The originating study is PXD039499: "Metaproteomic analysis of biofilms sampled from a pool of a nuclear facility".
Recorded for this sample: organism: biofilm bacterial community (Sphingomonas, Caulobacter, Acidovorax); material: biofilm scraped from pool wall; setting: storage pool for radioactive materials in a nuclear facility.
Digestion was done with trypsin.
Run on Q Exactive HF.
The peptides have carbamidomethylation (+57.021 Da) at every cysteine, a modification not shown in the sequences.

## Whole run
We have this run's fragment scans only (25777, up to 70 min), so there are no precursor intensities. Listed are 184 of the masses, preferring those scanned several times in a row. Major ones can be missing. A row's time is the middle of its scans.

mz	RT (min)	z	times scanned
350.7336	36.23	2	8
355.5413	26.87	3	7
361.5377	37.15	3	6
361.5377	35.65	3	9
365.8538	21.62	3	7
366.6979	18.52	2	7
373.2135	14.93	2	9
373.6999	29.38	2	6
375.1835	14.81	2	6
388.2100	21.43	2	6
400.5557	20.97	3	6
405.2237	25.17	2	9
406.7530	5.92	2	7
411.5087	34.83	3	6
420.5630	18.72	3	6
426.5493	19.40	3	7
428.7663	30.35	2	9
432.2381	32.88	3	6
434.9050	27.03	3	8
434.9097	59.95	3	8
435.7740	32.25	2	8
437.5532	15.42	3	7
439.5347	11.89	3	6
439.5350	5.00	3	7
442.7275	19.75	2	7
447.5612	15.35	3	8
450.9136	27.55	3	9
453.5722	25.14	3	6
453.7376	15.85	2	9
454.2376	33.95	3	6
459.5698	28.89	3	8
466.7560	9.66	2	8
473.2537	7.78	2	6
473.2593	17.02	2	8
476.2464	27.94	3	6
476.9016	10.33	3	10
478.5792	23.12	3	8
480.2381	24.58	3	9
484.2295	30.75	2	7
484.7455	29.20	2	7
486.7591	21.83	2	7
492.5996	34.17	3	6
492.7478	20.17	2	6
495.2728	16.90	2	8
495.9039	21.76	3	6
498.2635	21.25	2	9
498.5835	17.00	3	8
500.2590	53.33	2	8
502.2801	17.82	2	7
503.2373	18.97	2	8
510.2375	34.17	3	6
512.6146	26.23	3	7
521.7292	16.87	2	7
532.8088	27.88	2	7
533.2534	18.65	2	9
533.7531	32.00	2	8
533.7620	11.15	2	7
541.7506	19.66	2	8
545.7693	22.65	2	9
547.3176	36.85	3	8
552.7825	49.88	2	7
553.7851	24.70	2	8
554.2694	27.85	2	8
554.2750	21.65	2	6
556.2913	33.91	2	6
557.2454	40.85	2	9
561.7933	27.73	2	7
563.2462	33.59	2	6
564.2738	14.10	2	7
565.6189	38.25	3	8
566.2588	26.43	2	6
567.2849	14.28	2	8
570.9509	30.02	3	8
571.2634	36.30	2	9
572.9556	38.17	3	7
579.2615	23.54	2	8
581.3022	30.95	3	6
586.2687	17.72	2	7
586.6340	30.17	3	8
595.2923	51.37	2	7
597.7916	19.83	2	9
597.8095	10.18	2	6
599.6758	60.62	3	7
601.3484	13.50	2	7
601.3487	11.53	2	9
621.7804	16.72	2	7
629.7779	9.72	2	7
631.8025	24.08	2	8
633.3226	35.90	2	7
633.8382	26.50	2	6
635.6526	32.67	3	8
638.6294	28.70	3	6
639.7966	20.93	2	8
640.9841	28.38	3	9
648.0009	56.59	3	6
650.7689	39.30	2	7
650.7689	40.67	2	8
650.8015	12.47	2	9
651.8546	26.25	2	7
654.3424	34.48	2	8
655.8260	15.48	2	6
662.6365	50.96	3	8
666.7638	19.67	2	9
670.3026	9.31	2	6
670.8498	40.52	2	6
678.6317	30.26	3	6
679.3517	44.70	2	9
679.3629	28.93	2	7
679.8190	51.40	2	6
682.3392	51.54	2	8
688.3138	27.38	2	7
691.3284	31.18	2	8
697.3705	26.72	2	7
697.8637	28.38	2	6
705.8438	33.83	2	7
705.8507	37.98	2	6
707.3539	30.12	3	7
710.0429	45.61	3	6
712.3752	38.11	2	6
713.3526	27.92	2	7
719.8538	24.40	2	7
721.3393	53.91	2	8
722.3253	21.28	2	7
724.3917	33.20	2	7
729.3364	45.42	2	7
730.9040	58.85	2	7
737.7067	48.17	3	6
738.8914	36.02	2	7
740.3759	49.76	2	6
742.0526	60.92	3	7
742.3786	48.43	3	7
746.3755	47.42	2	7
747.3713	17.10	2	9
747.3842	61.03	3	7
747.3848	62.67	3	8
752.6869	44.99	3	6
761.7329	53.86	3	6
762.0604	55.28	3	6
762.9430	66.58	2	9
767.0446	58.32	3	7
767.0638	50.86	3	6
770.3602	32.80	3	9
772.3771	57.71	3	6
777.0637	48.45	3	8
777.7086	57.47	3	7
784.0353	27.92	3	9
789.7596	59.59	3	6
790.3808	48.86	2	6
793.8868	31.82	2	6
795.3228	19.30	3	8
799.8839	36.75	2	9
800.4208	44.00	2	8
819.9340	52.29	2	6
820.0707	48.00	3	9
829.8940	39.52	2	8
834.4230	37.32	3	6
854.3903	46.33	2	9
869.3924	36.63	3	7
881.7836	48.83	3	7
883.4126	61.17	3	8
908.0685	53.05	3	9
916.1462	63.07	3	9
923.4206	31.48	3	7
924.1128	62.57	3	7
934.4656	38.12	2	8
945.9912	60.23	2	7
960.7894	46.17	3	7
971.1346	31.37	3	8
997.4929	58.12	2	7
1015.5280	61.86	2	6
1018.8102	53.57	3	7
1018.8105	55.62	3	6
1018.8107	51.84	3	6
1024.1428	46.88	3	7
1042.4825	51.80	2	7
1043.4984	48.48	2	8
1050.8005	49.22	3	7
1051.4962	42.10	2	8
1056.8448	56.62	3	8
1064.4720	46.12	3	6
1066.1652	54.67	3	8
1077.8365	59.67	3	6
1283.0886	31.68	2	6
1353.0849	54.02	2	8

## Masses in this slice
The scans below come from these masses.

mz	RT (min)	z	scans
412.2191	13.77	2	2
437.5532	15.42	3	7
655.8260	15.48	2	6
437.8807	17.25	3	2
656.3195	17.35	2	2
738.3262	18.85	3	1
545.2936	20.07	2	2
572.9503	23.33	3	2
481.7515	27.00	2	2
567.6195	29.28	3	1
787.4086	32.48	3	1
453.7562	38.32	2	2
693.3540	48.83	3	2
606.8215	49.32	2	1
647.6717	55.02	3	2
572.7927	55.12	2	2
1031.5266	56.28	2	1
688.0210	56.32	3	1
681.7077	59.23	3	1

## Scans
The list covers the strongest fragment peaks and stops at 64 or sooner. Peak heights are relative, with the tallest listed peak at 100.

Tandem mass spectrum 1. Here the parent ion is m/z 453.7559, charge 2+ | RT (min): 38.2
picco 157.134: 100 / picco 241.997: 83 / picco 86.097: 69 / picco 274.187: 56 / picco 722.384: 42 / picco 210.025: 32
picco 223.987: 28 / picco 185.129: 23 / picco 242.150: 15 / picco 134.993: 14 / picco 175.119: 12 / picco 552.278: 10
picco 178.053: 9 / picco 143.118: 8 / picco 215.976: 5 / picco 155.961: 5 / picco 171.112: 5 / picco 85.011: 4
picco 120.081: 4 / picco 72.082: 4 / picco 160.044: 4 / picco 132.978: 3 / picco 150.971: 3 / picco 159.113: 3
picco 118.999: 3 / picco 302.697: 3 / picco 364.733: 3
Leading candidate: AIGLYDVR, confident
Fragment annotation: V immonium 72.08, L/I immonium 86.10, int. IG-CO 143.12, a2 157.13, int. IG 171.11, y1 175.12, b2 185.13, b3 242.15, y2 274.19, y4 552.28, y6 722.38

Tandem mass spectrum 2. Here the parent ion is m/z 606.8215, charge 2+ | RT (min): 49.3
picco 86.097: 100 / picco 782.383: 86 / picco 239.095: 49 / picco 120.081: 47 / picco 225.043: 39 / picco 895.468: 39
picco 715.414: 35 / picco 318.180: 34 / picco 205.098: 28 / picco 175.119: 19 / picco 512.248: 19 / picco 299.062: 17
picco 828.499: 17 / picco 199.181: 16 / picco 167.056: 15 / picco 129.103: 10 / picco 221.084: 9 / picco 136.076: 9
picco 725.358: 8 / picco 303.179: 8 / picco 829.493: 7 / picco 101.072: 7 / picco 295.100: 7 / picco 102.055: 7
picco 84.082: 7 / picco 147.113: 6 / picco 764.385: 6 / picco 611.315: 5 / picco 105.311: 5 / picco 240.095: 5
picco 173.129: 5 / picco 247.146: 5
Leading candidate: FGLLGNVSYSR, confident
Fragment annotation: L/I immonium 86.10, F immonium 120.08, Y immonium 136.08, y1 175.12, b2 205.10, b3 318.18, y4 512.25, y5 611.32, y6 725.36, y7 782.38, y8 895.47

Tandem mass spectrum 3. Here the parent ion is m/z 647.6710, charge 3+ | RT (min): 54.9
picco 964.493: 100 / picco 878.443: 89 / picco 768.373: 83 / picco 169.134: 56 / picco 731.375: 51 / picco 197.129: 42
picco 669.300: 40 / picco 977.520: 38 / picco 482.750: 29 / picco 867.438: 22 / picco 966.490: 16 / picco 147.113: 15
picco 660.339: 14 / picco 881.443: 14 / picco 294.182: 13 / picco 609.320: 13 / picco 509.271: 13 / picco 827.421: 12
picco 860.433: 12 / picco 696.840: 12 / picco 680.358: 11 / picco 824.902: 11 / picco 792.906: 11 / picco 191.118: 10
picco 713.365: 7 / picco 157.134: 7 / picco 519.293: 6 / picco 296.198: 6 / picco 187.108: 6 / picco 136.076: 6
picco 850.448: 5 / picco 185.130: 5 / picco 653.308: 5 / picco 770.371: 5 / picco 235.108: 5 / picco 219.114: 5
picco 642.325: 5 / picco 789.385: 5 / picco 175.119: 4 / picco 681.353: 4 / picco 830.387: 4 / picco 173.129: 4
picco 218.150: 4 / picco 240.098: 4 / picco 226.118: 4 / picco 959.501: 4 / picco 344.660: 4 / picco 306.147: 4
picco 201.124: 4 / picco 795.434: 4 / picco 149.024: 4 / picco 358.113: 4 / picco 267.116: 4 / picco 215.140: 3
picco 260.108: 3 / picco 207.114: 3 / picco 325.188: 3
Leading candidate: KGTLEMAFVPVVCGSAFK, confident
Fragment annotation: y1 147.11, int. VP-CO 169.13, int. AF-CO 191.12, int. VP 197.13, int. TL 215.14, int. AF 219.11, int. VC 260.11, y2 294.18, int. VPV 296.20, int. SAF 306.15, y9^2 482.75, y5 509.27, b6-H2O 642.33, b6 660.34, y6 669.30, b7-H2O 713.37, b7 731.38, y7 768.37, a8 850.45, b8-H2O 860.43, y8 867.44, b8 878.44, b9-H2O 959.50, y9 964.49, b9 977.52

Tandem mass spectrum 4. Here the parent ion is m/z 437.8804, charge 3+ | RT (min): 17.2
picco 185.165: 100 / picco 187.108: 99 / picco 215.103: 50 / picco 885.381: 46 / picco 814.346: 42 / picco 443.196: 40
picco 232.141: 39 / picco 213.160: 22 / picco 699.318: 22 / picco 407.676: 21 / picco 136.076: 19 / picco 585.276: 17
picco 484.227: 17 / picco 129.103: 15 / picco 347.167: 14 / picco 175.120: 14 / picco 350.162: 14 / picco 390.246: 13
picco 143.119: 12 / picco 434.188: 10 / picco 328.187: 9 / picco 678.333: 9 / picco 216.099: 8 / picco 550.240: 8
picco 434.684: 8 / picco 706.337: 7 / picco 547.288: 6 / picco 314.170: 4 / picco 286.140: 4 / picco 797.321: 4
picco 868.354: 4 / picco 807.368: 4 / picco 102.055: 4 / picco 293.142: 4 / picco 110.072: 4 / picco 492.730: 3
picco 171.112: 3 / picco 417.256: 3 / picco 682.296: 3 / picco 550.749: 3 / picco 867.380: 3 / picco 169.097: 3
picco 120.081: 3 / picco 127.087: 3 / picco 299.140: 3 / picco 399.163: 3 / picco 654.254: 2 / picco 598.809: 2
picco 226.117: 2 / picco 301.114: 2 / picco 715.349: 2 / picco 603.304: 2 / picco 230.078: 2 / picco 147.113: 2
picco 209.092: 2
Leading candidate: LVDVAN[+0.9840]NTHDGR, confident
Fragment annotation: H immonium 110.07, int. VA-CO 143.12, int. VA 171.11, y1 175.12, a2 185.17, int. VD-CO 187.11, b2 213.16, int. VD 215.10, int. NT 216.10, int. N[+0.9840]N 230.08, y2 232.14, int. DVA 286.14, y5^2 293.14, int. AN[+0.9840]N 301.11, int. VDV 314.17, b3 328.19, y3 347.17, y6^2 350.16, y7-NH3^2 399.16, y7^2 407.68, y8-H2O^2 434.19, y8-NH3^2 434.68, y8^2 443.20, y4 484.23, y9^2 492.73, y10^2 550.24, y5 585.28, y6-NH3 682.30, y6 699.32, y7-NH3 797.32, y7 814.35, y8-H2O 867.38, y8-NH3 868.35, y8 885.38

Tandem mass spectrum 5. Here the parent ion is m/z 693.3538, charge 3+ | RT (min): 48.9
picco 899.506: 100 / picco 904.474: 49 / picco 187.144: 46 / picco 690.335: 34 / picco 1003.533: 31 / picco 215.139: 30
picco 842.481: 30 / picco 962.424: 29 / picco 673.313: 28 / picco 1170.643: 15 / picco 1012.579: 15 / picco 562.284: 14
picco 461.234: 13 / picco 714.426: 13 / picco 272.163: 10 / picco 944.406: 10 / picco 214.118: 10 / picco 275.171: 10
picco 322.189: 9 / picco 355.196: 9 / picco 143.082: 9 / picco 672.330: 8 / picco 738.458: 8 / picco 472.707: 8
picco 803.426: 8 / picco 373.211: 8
Leading candidate: AAATDM[+15.9949]LGNTLVTIQTGEAGK, confident
Fragment annotation: b2 143.08, int. TL-CO 187.14, b3 214.12, int. TL 215.14, y3 275.17, y5 461.23, y6 562.28, y7-H2O 672.33, y7-NH3 673.31, y7 690.34, y8 803.43, y9 904.47, b10-H2O 944.41, b10 962.42, y10 1003.53

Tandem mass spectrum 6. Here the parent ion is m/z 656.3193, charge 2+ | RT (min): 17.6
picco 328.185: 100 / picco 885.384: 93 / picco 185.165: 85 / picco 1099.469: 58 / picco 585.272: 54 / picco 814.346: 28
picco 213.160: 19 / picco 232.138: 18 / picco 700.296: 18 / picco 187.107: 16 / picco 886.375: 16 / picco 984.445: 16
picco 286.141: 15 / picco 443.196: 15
Same neutral mass as scan 4, in a different charge state and at about the same time. A modification may sit on another residue here, which would move the fragments between the two sites. The peaks in common include scan 4's b2, b3, y2, y5, y7, y8 and y8^2.
Leading candidate: LVDVANN[+0.9840]THDGR, confident
Fragment annotation: a2 185.17, b2 213.16, y2 232.14, int. DVA 286.14, b3 328.19, y8^2 443.20, y5 585.27, y6 700.30, y7 814.35, y8 885.38, y9 984.45, y10 1099.47

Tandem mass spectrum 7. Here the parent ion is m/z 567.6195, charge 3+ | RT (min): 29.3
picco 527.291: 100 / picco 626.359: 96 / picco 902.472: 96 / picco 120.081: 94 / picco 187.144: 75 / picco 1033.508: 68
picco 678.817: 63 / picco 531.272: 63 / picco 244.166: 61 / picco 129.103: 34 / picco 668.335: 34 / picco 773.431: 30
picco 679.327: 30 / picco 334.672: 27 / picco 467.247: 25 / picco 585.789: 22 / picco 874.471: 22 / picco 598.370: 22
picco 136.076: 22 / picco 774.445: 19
Leading candidate: RLEQVFEMHGETPK, confident
Fragment annotation: F immonium 120.08, y1-H2O 129.10, y2 244.17, y6^2 334.67, b4 527.29, y5 531.27, b9^2 585.79, a5 598.37, b5 626.36, y6 668.34, b11^2 678.82, b6 773.43, a7 874.47, b7 902.47, b8 1033.51

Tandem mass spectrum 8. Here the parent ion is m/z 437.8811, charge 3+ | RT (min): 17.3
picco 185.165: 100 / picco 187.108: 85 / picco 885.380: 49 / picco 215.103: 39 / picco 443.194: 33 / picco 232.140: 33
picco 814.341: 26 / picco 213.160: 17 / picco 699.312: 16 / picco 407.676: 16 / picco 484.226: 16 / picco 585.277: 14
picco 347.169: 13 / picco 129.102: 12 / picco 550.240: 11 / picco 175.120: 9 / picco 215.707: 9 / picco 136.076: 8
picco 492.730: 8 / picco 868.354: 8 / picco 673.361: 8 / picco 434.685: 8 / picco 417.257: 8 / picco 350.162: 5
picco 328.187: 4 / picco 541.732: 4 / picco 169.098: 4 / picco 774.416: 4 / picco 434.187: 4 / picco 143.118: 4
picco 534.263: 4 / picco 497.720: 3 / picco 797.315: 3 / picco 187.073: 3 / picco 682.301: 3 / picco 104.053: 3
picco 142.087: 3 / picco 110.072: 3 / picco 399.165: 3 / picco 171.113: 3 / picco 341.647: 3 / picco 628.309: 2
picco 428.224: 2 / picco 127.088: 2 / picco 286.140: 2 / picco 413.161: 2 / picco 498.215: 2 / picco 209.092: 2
Same precursor as scan 4 and at about the same time. The peaks in common include scan 4's y6, y6^2, y7, y7^2, y8, y8^2, y9^2 and y10^2.
Leading candidate: LVDVAN[+0.9840]NTHDGR, confident
Fragment annotation: H immonium 110.07, int. VA-CO 143.12, int. VA 171.11, y1 175.12, a2 185.17, int. AN[+0.9840] 187.07, int. VD-CO 187.11, b2 213.16, int. VD 215.10, y2 232.14, int. DVA 286.14, b3 328.19, y6-NH3^2 341.65, y3 347.17, y6^2 350.16, y7-NH3^2 399.17, y7^2 407.68, y8-H2O^2 434.19, y8-NH3^2 434.69, y8^2 443.19, y4 484.23, y9^2 492.73, y10-NH3^2 541.73, y10^2 550.24, y5 585.28, y6-NH3 682.30, y6 699.31, y7-NH3 797.32, y7 814.34, y8-NH3 868.35, y8 885.38

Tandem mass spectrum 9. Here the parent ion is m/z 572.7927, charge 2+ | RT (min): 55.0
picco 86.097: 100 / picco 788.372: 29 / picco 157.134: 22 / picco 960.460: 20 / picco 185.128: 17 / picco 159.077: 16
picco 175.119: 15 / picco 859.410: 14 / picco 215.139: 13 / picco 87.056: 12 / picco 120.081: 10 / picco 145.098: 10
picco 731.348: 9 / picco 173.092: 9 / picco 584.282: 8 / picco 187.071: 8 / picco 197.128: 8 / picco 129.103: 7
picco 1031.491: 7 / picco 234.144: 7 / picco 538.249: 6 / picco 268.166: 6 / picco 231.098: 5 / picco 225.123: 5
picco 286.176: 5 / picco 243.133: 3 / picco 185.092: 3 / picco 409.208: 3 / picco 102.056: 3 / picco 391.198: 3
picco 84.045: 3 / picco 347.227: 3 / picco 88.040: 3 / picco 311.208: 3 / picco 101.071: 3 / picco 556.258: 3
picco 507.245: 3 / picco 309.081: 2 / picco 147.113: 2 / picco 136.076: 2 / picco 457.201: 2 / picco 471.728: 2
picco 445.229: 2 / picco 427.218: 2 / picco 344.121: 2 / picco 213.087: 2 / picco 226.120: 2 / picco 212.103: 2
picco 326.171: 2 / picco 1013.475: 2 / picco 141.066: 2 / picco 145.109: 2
Leading candidate: LATAGFFFDR, confident
Fragment annotation: L/I immonium 86.10, D immonium 88.04, F immonium 120.08, int. AT-CO 145.10, a2 157.13, int. AT 173.09, y1 175.12, b2 185.13, b3-H2O 268.17, b3 286.18, y8-H2O^2 471.73, y9-H2O^2 507.25, y4 584.28, y5 731.35, y6 788.37, y7 859.41, y8 960.46, y9-H2O 1013.48, y9 1031.49

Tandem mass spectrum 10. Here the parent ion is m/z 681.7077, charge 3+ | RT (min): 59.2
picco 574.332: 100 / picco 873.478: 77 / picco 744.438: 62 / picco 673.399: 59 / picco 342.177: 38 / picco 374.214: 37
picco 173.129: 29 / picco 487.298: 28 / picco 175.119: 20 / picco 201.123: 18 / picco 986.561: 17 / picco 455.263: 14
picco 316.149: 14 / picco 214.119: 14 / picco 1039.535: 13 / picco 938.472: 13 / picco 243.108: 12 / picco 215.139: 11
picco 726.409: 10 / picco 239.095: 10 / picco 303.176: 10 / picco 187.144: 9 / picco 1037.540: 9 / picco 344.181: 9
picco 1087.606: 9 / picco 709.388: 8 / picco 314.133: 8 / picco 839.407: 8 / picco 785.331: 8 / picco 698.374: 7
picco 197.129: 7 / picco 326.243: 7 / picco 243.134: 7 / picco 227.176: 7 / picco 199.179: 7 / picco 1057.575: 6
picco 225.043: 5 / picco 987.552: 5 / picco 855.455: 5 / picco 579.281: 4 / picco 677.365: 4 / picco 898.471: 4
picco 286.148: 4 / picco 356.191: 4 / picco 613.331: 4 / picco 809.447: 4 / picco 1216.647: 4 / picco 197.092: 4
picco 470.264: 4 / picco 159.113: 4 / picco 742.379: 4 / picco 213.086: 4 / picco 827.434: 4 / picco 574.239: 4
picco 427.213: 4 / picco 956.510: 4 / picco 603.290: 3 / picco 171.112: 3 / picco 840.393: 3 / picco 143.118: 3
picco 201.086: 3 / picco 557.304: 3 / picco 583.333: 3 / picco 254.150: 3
Leading candidate: VNQIGTLTETLEAVSLAQR, confident
Fragment annotation: int. IG-CO 143.12, int. IG 171.11, int. SL-CO 173.13, y1 175.12, int. TL-CO 187.14, b2-NH3 197.09, int. TL-H2O 197.13, int. EA 201.09, int. SL 201.12, b2 214.12, int. TL 215.14, int. NQ 243.11, int. LE 243.13, y2-NH3 286.15, y2 303.18, b3 342.18, int. LTE 344.18, int. NQI 356.19, y3 374.21, b4 455.26, y4 487.30, y5-NH3 557.30, y5 574.33, b6 613.33, y6 673.40, b7-NH3 709.39, b7 726.41, y7 744.44, b8-H2O 809.45, y8 873.48, b9 956.51, y9 986.56, b10-H2O 1039.54, y10 1087.61, y11 1216.65

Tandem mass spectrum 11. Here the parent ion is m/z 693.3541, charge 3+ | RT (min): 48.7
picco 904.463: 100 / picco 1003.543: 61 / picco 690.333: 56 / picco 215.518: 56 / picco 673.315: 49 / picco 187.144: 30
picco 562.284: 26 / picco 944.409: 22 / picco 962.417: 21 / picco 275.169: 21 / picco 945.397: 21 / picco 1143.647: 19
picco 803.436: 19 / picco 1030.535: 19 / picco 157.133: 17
Same precursor as scan 5 and at about the same time. The peaks in common include that scan's b10, y3, y6, y7, y8, y9 and y10.
Leading candidate: AAATDM[+15.9949]LGNTLVTIQTGEAGK, probable
Fragment annotation: y3 275.17, y6 562.28, y7-NH3 673.32, y7 690.33, y8 803.44, y9 904.46, b10-H2O 944.41, b10-NH3 945.40, b10 962.42, y10 1003.54

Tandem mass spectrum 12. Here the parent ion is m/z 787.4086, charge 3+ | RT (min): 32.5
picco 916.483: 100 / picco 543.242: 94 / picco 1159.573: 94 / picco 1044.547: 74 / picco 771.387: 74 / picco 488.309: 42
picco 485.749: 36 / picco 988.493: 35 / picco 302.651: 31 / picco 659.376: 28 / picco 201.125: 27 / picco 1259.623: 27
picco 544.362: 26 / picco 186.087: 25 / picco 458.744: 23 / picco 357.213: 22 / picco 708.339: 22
Leading candidate: VTIDKDNTTIVDGAGEADAIKGR with an M+1 precursor, probable
Fragment annotation: int. GAG 186.09, b2 201.13, int. IDK 357.21, y9^2 458.74, b9-H2O^2 485.75, y5 544.36, y6 659.38, y9 916.48, b9 988.49, y11 1044.55, y12 1159.57

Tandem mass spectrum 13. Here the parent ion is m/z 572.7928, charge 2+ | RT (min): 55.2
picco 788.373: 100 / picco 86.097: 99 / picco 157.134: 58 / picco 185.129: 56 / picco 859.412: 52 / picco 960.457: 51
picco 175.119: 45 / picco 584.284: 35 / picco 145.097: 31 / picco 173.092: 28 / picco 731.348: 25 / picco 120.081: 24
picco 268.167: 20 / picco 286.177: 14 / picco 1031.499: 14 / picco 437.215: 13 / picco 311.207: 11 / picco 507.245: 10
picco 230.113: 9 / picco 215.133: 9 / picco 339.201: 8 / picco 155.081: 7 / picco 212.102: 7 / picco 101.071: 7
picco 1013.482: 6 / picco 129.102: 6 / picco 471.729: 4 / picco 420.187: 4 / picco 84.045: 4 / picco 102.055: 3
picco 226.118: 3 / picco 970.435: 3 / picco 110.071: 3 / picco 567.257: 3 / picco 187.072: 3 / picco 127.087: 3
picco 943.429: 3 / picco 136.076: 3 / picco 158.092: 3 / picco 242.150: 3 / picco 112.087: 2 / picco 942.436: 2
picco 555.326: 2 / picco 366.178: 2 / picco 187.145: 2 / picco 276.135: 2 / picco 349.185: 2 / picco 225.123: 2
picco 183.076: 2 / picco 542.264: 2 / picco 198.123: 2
Same precursor as scan 9 and at about the same time. The peaks in common include that scan's b3, y1, y4, y5, y6, y7, y8 and y9.
Leading candidate: LATAGFFFDR, confident
Fragment annotation: L/I immonium 86.10, R-NH3 immonium 112.09, F immonium 120.08, int. AT-CO 145.10, int. AT-H2O 155.08, a2 157.13, y1-NH3 158.09, int. AT 173.09, y1 175.12, b2 185.13, int. TAG-H2O 212.10, int. TAG 230.11, b3-H2O 268.17, int. AGF 276.14, b3 286.18, b4-H2O 339.20, y5^2 366.18, y3-NH3 420.19, y3 437.22, y8-H2O^2 471.73, y9-H2O^2 507.25, y4-NH3 567.26, y4 584.28, y5 731.35, y6 788.37, y7 859.41, y8-NH3 943.43, y8 960.46, y9-H2O 1013.48, y9 1031.50

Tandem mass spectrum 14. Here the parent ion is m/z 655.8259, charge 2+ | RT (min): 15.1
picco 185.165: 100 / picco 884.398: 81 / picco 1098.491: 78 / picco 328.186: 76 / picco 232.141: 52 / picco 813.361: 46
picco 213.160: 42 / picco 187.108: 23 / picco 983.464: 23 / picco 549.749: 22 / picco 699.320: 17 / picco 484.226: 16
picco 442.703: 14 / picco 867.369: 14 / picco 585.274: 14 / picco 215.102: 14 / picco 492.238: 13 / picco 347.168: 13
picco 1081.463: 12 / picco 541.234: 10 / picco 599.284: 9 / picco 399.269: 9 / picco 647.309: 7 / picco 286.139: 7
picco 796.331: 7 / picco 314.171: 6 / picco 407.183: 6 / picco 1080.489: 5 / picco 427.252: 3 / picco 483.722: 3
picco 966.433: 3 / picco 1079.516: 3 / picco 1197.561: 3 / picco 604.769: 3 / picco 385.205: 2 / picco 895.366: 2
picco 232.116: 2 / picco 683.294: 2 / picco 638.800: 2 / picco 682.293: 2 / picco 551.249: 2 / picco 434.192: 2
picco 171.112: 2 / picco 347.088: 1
Relative to scan 4, this peptide measures about 0.98 Da lighter. Recurring here: scan 4's b2, b3, y2, y3, y4, y5 and y6. Moved by the same mass, divided by the ion's charge: that scan's y7 to 813.36, y7^2 to 407.18, y8 to 884.40, y8^2 to 442.70, y9^2 to 492.24.
Leading candidate: LVDVANNTHDGR, confident
Fragment annotation: int. VA 171.11, a2 185.17, int. VD-CO 187.11, b2 213.16, int. VD 215.10, y2 232.14, int. DVA 286.14, int. VDV 314.17, b3 328.19, y3 347.17, int. VDVA 385.21, y7^2 407.18, b4 427.25, y8-NH3^2 434.19, y8^2 442.70, y9-NH3^2 483.72, y4 484.23, y9^2 492.24, y10-NH3^2 541.23, y10^2 549.75, y5 585.27, y11^2 599.28, precursor-NH3^2 647.31, y6-NH3 682.29, y6 699.32, y7-NH3 796.33, y7 813.36, y8-NH3 867.37, y8 884.40, y9-NH3 966.43, y9 983.46, b10 1079.52, y10-H2O 1080.49, y10-NH3 1081.46, y10 1098.49, y11 1197.56

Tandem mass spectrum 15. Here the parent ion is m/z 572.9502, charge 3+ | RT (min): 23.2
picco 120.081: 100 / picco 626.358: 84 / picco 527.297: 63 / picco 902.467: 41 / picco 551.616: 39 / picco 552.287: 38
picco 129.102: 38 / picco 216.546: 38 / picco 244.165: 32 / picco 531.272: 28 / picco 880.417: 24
Compared with scan 7, the neutral mass is about 15.99 Da heavier. The peaks in common include that scan's b4, b5, b7, y2 and y5.
Leading candidate: RLEQVFEM[+15.9949]HGETPK, probable
Fragment annotation: F immonium 120.08, y1-H2O 129.10, y2 244.17, b4 527.30, y5 531.27, precursor-CH4SO^3 551.62, b5 626.36, b7 902.47

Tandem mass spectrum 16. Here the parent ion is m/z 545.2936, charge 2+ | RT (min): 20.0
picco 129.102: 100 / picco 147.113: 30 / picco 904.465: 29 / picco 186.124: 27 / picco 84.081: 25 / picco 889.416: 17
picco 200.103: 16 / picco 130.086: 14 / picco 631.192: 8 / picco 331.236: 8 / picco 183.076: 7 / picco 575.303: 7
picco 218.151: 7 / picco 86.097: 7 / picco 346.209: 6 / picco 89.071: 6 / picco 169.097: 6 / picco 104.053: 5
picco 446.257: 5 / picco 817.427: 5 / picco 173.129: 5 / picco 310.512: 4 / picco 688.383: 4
Leading candidate: GKSEIEDLAK, likely or GKSEIEDIAK, unlikely
Mass alone cannot separate the I and L versions.
Fragment annotation (best match): K-NH3 immonium 84.08, L/I immonium 86.10, y1-H2O 129.10, y1-NH3 130.09, y1 147.11, b2-NH3 169.10, b2 186.12, y2 218.15, y3 331.24, y4 446.26, y5 575.30, y6 688.38, y7 817.43, y8 904.47

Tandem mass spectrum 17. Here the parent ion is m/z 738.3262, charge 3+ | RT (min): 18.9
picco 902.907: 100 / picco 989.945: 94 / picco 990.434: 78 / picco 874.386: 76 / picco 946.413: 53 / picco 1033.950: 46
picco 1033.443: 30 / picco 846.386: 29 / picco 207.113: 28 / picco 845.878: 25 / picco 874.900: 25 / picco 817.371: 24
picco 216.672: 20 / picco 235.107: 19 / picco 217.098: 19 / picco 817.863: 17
Leading candidate: FSSSGGGGGGGR[+14.0157]FSSSSGYGGGSSR, unlikely
Fragment annotation: a2 207.11, b2-H2O 217.10, b2 235.11, y18^2 817.37, y19^2 845.88, y19^2 13C 846.39, y20^2 874.39, y21^2 902.91, y22^2 946.41, y24^2 1033.44, y24^2 13C 1033.95

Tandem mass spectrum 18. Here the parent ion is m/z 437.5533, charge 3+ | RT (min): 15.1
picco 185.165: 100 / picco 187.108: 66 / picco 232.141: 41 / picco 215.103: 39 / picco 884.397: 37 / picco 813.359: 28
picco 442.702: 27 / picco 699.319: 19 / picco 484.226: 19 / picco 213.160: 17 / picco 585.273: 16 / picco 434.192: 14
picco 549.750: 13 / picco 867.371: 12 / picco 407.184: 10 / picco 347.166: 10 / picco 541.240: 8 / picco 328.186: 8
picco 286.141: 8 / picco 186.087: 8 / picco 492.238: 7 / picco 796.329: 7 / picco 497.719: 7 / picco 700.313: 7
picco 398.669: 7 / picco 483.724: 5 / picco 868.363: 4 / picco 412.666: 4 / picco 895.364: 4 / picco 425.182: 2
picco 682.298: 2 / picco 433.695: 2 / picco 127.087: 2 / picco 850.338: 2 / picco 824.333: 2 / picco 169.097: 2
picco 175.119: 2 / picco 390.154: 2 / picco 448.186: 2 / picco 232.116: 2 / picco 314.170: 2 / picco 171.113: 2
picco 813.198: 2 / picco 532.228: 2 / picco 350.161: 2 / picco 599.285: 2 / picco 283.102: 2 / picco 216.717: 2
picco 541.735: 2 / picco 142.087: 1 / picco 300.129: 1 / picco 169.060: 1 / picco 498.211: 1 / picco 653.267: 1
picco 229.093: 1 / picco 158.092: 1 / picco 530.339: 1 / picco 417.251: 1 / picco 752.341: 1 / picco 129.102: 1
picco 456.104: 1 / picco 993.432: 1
The same neutral mass as scan 14, in a different charge state and at about the same time. The peaks in common include that scan's y6, y7, y7^2, y8, y8^2, y9^2, y10^2 and y11^2.
Leading candidate: LVDVANNTHDGR, confident
Fragment annotation: y1-NH3 158.09, int. VA 171.11, y1 175.12, a2 185.17, int. AN 186.09, int. VD-CO 187.11, b2 213.16, int. VD 215.10, int. NN 229.09, y2 232.14, int. DVA 286.14, int. ANN 300.13, int. VDV 314.17, b3 328.19, y3 347.17, y6^2 350.16, y7-NH3^2 398.67, y7^2 407.18, y8-H2O^2 433.70, y8-NH3^2 434.19, y8^2 442.70, y9-NH3^2 483.72, y4 484.23, y9^2 492.24, y10-NH3^2 541.24, y10^2 549.75, y5 585.27, y11^2 599.29, y6 699.32, y7-NH3 796.33, y7 813.36, y8-NH3 867.37, y8 884.40

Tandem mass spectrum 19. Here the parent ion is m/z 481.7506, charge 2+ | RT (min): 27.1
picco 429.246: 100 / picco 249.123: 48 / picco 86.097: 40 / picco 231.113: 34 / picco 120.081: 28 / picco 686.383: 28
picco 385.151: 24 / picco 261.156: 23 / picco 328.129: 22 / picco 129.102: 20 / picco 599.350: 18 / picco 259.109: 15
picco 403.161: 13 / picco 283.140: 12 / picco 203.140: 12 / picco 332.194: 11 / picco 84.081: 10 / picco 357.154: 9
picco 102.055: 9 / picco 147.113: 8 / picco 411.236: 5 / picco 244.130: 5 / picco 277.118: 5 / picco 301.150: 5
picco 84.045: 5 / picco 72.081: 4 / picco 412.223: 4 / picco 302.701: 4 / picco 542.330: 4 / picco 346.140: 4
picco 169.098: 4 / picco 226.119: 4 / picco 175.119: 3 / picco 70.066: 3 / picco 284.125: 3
Leading candidate: EFSGLPANK, confident
Fragment annotation: P immonium 70.07, E-H2O immonium 84.05, K-NH3 immonium 84.08, L/I immonium 86.10, a1 102.06, F immonium 120.08, y1-H2O 129.10, y1 147.11, int. PA 169.10, y2-NH3 244.13, a2 249.12, b2-H2O 259.11, y2 261.16, b2 277.12, int. PAN 283.14, y3 332.19, b3-H2O 346.14, b4-H2O 403.16, y4-H2O 411.24, y4-NH3 412.22, y4 429.25, y5 542.33, y6 599.35, y7 686.38

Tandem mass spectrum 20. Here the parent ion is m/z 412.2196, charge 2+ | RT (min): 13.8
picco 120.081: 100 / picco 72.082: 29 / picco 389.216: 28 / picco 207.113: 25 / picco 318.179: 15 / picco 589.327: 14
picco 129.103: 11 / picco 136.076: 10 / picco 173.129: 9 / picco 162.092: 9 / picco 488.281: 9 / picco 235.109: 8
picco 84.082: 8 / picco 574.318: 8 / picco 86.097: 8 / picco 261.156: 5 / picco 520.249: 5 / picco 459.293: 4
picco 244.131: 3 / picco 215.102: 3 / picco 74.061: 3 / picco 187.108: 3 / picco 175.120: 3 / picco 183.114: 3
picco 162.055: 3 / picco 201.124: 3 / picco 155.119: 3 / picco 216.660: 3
Leading candidate: FSTVAGNK, probable
Fragment annotation: V immonium 72.08, T immonium 74.06, K-NH3 immonium 84.08, F immonium 120.08, y1-H2O 129.10, int. TV-CO 173.13, int. TV-H2O 183.11, int. TV 201.12, a2 207.11, b2 235.11, y2-NH3 244.13, y2 261.16, y3 318.18, y4 389.22, y5 488.28, y6 589.33

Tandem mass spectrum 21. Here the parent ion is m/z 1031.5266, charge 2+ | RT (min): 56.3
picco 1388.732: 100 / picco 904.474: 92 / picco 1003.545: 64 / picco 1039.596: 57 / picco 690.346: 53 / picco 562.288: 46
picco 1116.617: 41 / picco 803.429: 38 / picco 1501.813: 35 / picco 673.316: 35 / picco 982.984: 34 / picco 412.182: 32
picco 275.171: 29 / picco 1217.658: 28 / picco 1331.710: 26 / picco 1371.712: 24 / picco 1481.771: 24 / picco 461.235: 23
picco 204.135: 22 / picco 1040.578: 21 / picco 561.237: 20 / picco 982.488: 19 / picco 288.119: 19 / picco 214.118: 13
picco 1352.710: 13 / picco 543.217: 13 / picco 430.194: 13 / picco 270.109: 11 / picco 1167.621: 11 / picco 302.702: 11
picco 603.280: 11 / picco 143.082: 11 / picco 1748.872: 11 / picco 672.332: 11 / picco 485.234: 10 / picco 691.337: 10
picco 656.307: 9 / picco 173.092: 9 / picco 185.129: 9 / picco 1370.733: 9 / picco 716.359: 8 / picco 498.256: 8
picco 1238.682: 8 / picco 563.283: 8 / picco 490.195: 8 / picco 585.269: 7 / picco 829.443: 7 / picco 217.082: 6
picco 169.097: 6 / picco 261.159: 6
Compared with scan 5, this peptide measures about 16.00 Da lighter. Shared peaks include scan 5's b3, y3, y5, y6, y7, y8, y9 and y10.
Leading candidate: AAATDMLGNTLVTIQTGEAGK, confident
Fragment annotation: b2 143.08, int. AT 173.09, y2 204.14, b3 214.12, int. TD 217.08, int. ATD-H2O 270.11, y3 275.17, int. ATD 288.12, b5-H2O 412.18, b5 430.19, y5 461.24, b6-H2O 543.22, b6 561.24, y6 562.29, b7-H2O 656.31, y7-H2O 672.33, y7-NH3 673.32, y7 690.35, y8 803.43, y9 904.47, y10 1003.55, y11 1116.62, y12 1217.66, y13 1331.71, y14-H2O 1370.73, y14-NH3 1371.71, y14 1388.73, y15 1501.81

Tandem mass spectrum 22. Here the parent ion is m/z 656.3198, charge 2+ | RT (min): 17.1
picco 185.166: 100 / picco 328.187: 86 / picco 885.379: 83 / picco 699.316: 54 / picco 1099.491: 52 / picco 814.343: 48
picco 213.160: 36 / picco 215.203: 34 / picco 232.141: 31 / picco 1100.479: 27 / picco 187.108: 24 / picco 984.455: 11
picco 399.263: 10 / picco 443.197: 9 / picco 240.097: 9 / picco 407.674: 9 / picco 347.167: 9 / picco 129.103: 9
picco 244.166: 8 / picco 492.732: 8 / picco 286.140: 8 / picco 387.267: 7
The same precursor as scan 6. A modification may sit on another residue here, which would move the fragments between the two sites. Shared peaks include that scan's b2, b3, y2, y7, y8, y8^2, y9 and y10.
Leading candidate: LVDVAN[+0.9840]NTHDGR, confident
Fragment annotation: a2 185.17, b2 213.16, y2 232.14, int. DVA 286.14, b3 328.19, y3 347.17, y7^2 407.67, y8^2 443.20, y9^2 492.73, y6 699.32, y7 814.34, y8 885.38, y9 984.46, y10 1099.49

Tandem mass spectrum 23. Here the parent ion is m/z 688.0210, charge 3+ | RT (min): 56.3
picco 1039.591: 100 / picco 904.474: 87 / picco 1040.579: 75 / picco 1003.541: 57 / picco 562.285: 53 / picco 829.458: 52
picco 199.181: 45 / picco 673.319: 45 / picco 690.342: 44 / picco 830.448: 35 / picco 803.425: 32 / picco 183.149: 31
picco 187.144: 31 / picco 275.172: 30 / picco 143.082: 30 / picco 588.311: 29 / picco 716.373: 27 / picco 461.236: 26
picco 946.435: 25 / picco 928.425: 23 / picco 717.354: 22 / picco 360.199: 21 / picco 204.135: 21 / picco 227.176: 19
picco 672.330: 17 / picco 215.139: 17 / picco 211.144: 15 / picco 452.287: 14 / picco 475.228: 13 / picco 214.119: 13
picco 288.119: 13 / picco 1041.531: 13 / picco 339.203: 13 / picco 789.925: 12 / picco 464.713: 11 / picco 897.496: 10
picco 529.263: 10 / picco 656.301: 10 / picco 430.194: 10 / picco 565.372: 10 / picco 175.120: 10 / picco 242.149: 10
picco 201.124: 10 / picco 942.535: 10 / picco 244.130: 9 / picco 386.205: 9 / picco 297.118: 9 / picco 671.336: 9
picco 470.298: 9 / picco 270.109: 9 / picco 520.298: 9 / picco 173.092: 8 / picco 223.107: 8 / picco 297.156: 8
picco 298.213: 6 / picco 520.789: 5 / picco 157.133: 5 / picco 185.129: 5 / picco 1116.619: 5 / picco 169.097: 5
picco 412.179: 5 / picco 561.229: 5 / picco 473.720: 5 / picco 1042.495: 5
The same neutral mass as scan 21, in a different charge state and at about the same time. Recurring here: scan 21's y3, y5, y6, y7, y8, y9, y10 and y11.
Leading candidate: AAATDMLGNTLVTIQTGEAGK, confident
Fragment annotation: b2 143.08, int. AT 173.09, int. TL-CO 187.14, int. VT 201.12, y2 204.14, b3 214.12, int. TL 215.14, int. IQ 242.15, int. AAT 244.13, int. ATD-H2O 270.11, y3 275.17, int. ATD 288.12, b4-H2O 297.16, y4-H2O 386.21, b5-H2O 412.18, b5 430.19, y5 461.24, b6 561.23, y6 562.29, y7-H2O 672.33, y7-NH3 673.32, y7 690.34, y8 803.43, y9 904.47, b10-H2O 928.43, b10 946.44, y10 1003.54, b11-NH3 1042.50, y11 1116.62
Likely also present: IIAATIENAQPILQIDNAR (3+, m/z 688.72): y1 175.12, b2 227.18, b3 298.21, y3 360.20, b5 470.30, y4 475.23, y5 588.31, y6 716.37, y7 829.46, y8 942.54, y9 1039.59

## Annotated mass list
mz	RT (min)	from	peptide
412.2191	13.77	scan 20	FSTVAGNK
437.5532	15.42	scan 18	LVDVANNTHDGR
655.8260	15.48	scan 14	LVDVANNTHDGR
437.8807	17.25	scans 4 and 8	LVDVAN[+0.9840]NTHDGR
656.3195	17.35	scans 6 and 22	LVDVANN[+0.9840]THDGR
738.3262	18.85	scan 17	FSSSGGGGGGGR[+14.0157]FSSSSGYGGGSSR (only a guess)
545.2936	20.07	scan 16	GKSEIEDLAK (I or L uncertain)
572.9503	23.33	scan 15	RLEQVFEM[+15.9949]HGETPK
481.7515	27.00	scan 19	EFSGLPANK
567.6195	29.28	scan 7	RLEQVFEMHGETPK
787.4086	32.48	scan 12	VTIDKDNTTIVDGAGEADAIKGR with an M+1 precursor
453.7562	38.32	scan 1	AIGLYDVR
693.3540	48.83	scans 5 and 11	AAATDM[+15.9949]LGNTLVTIQTGEAGK
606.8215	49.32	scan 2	FGLLGNVSYSR
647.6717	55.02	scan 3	KGTLEMAFVPVVCGSAFK
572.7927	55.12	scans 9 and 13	LATAGFFFDR
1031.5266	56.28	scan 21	AAATDMLGNTLVTIQTGEAGK
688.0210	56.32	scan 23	AAATDMLGNTLVTIQTGEAGK
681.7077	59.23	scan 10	VNQIGTLTETLEAVSLAQR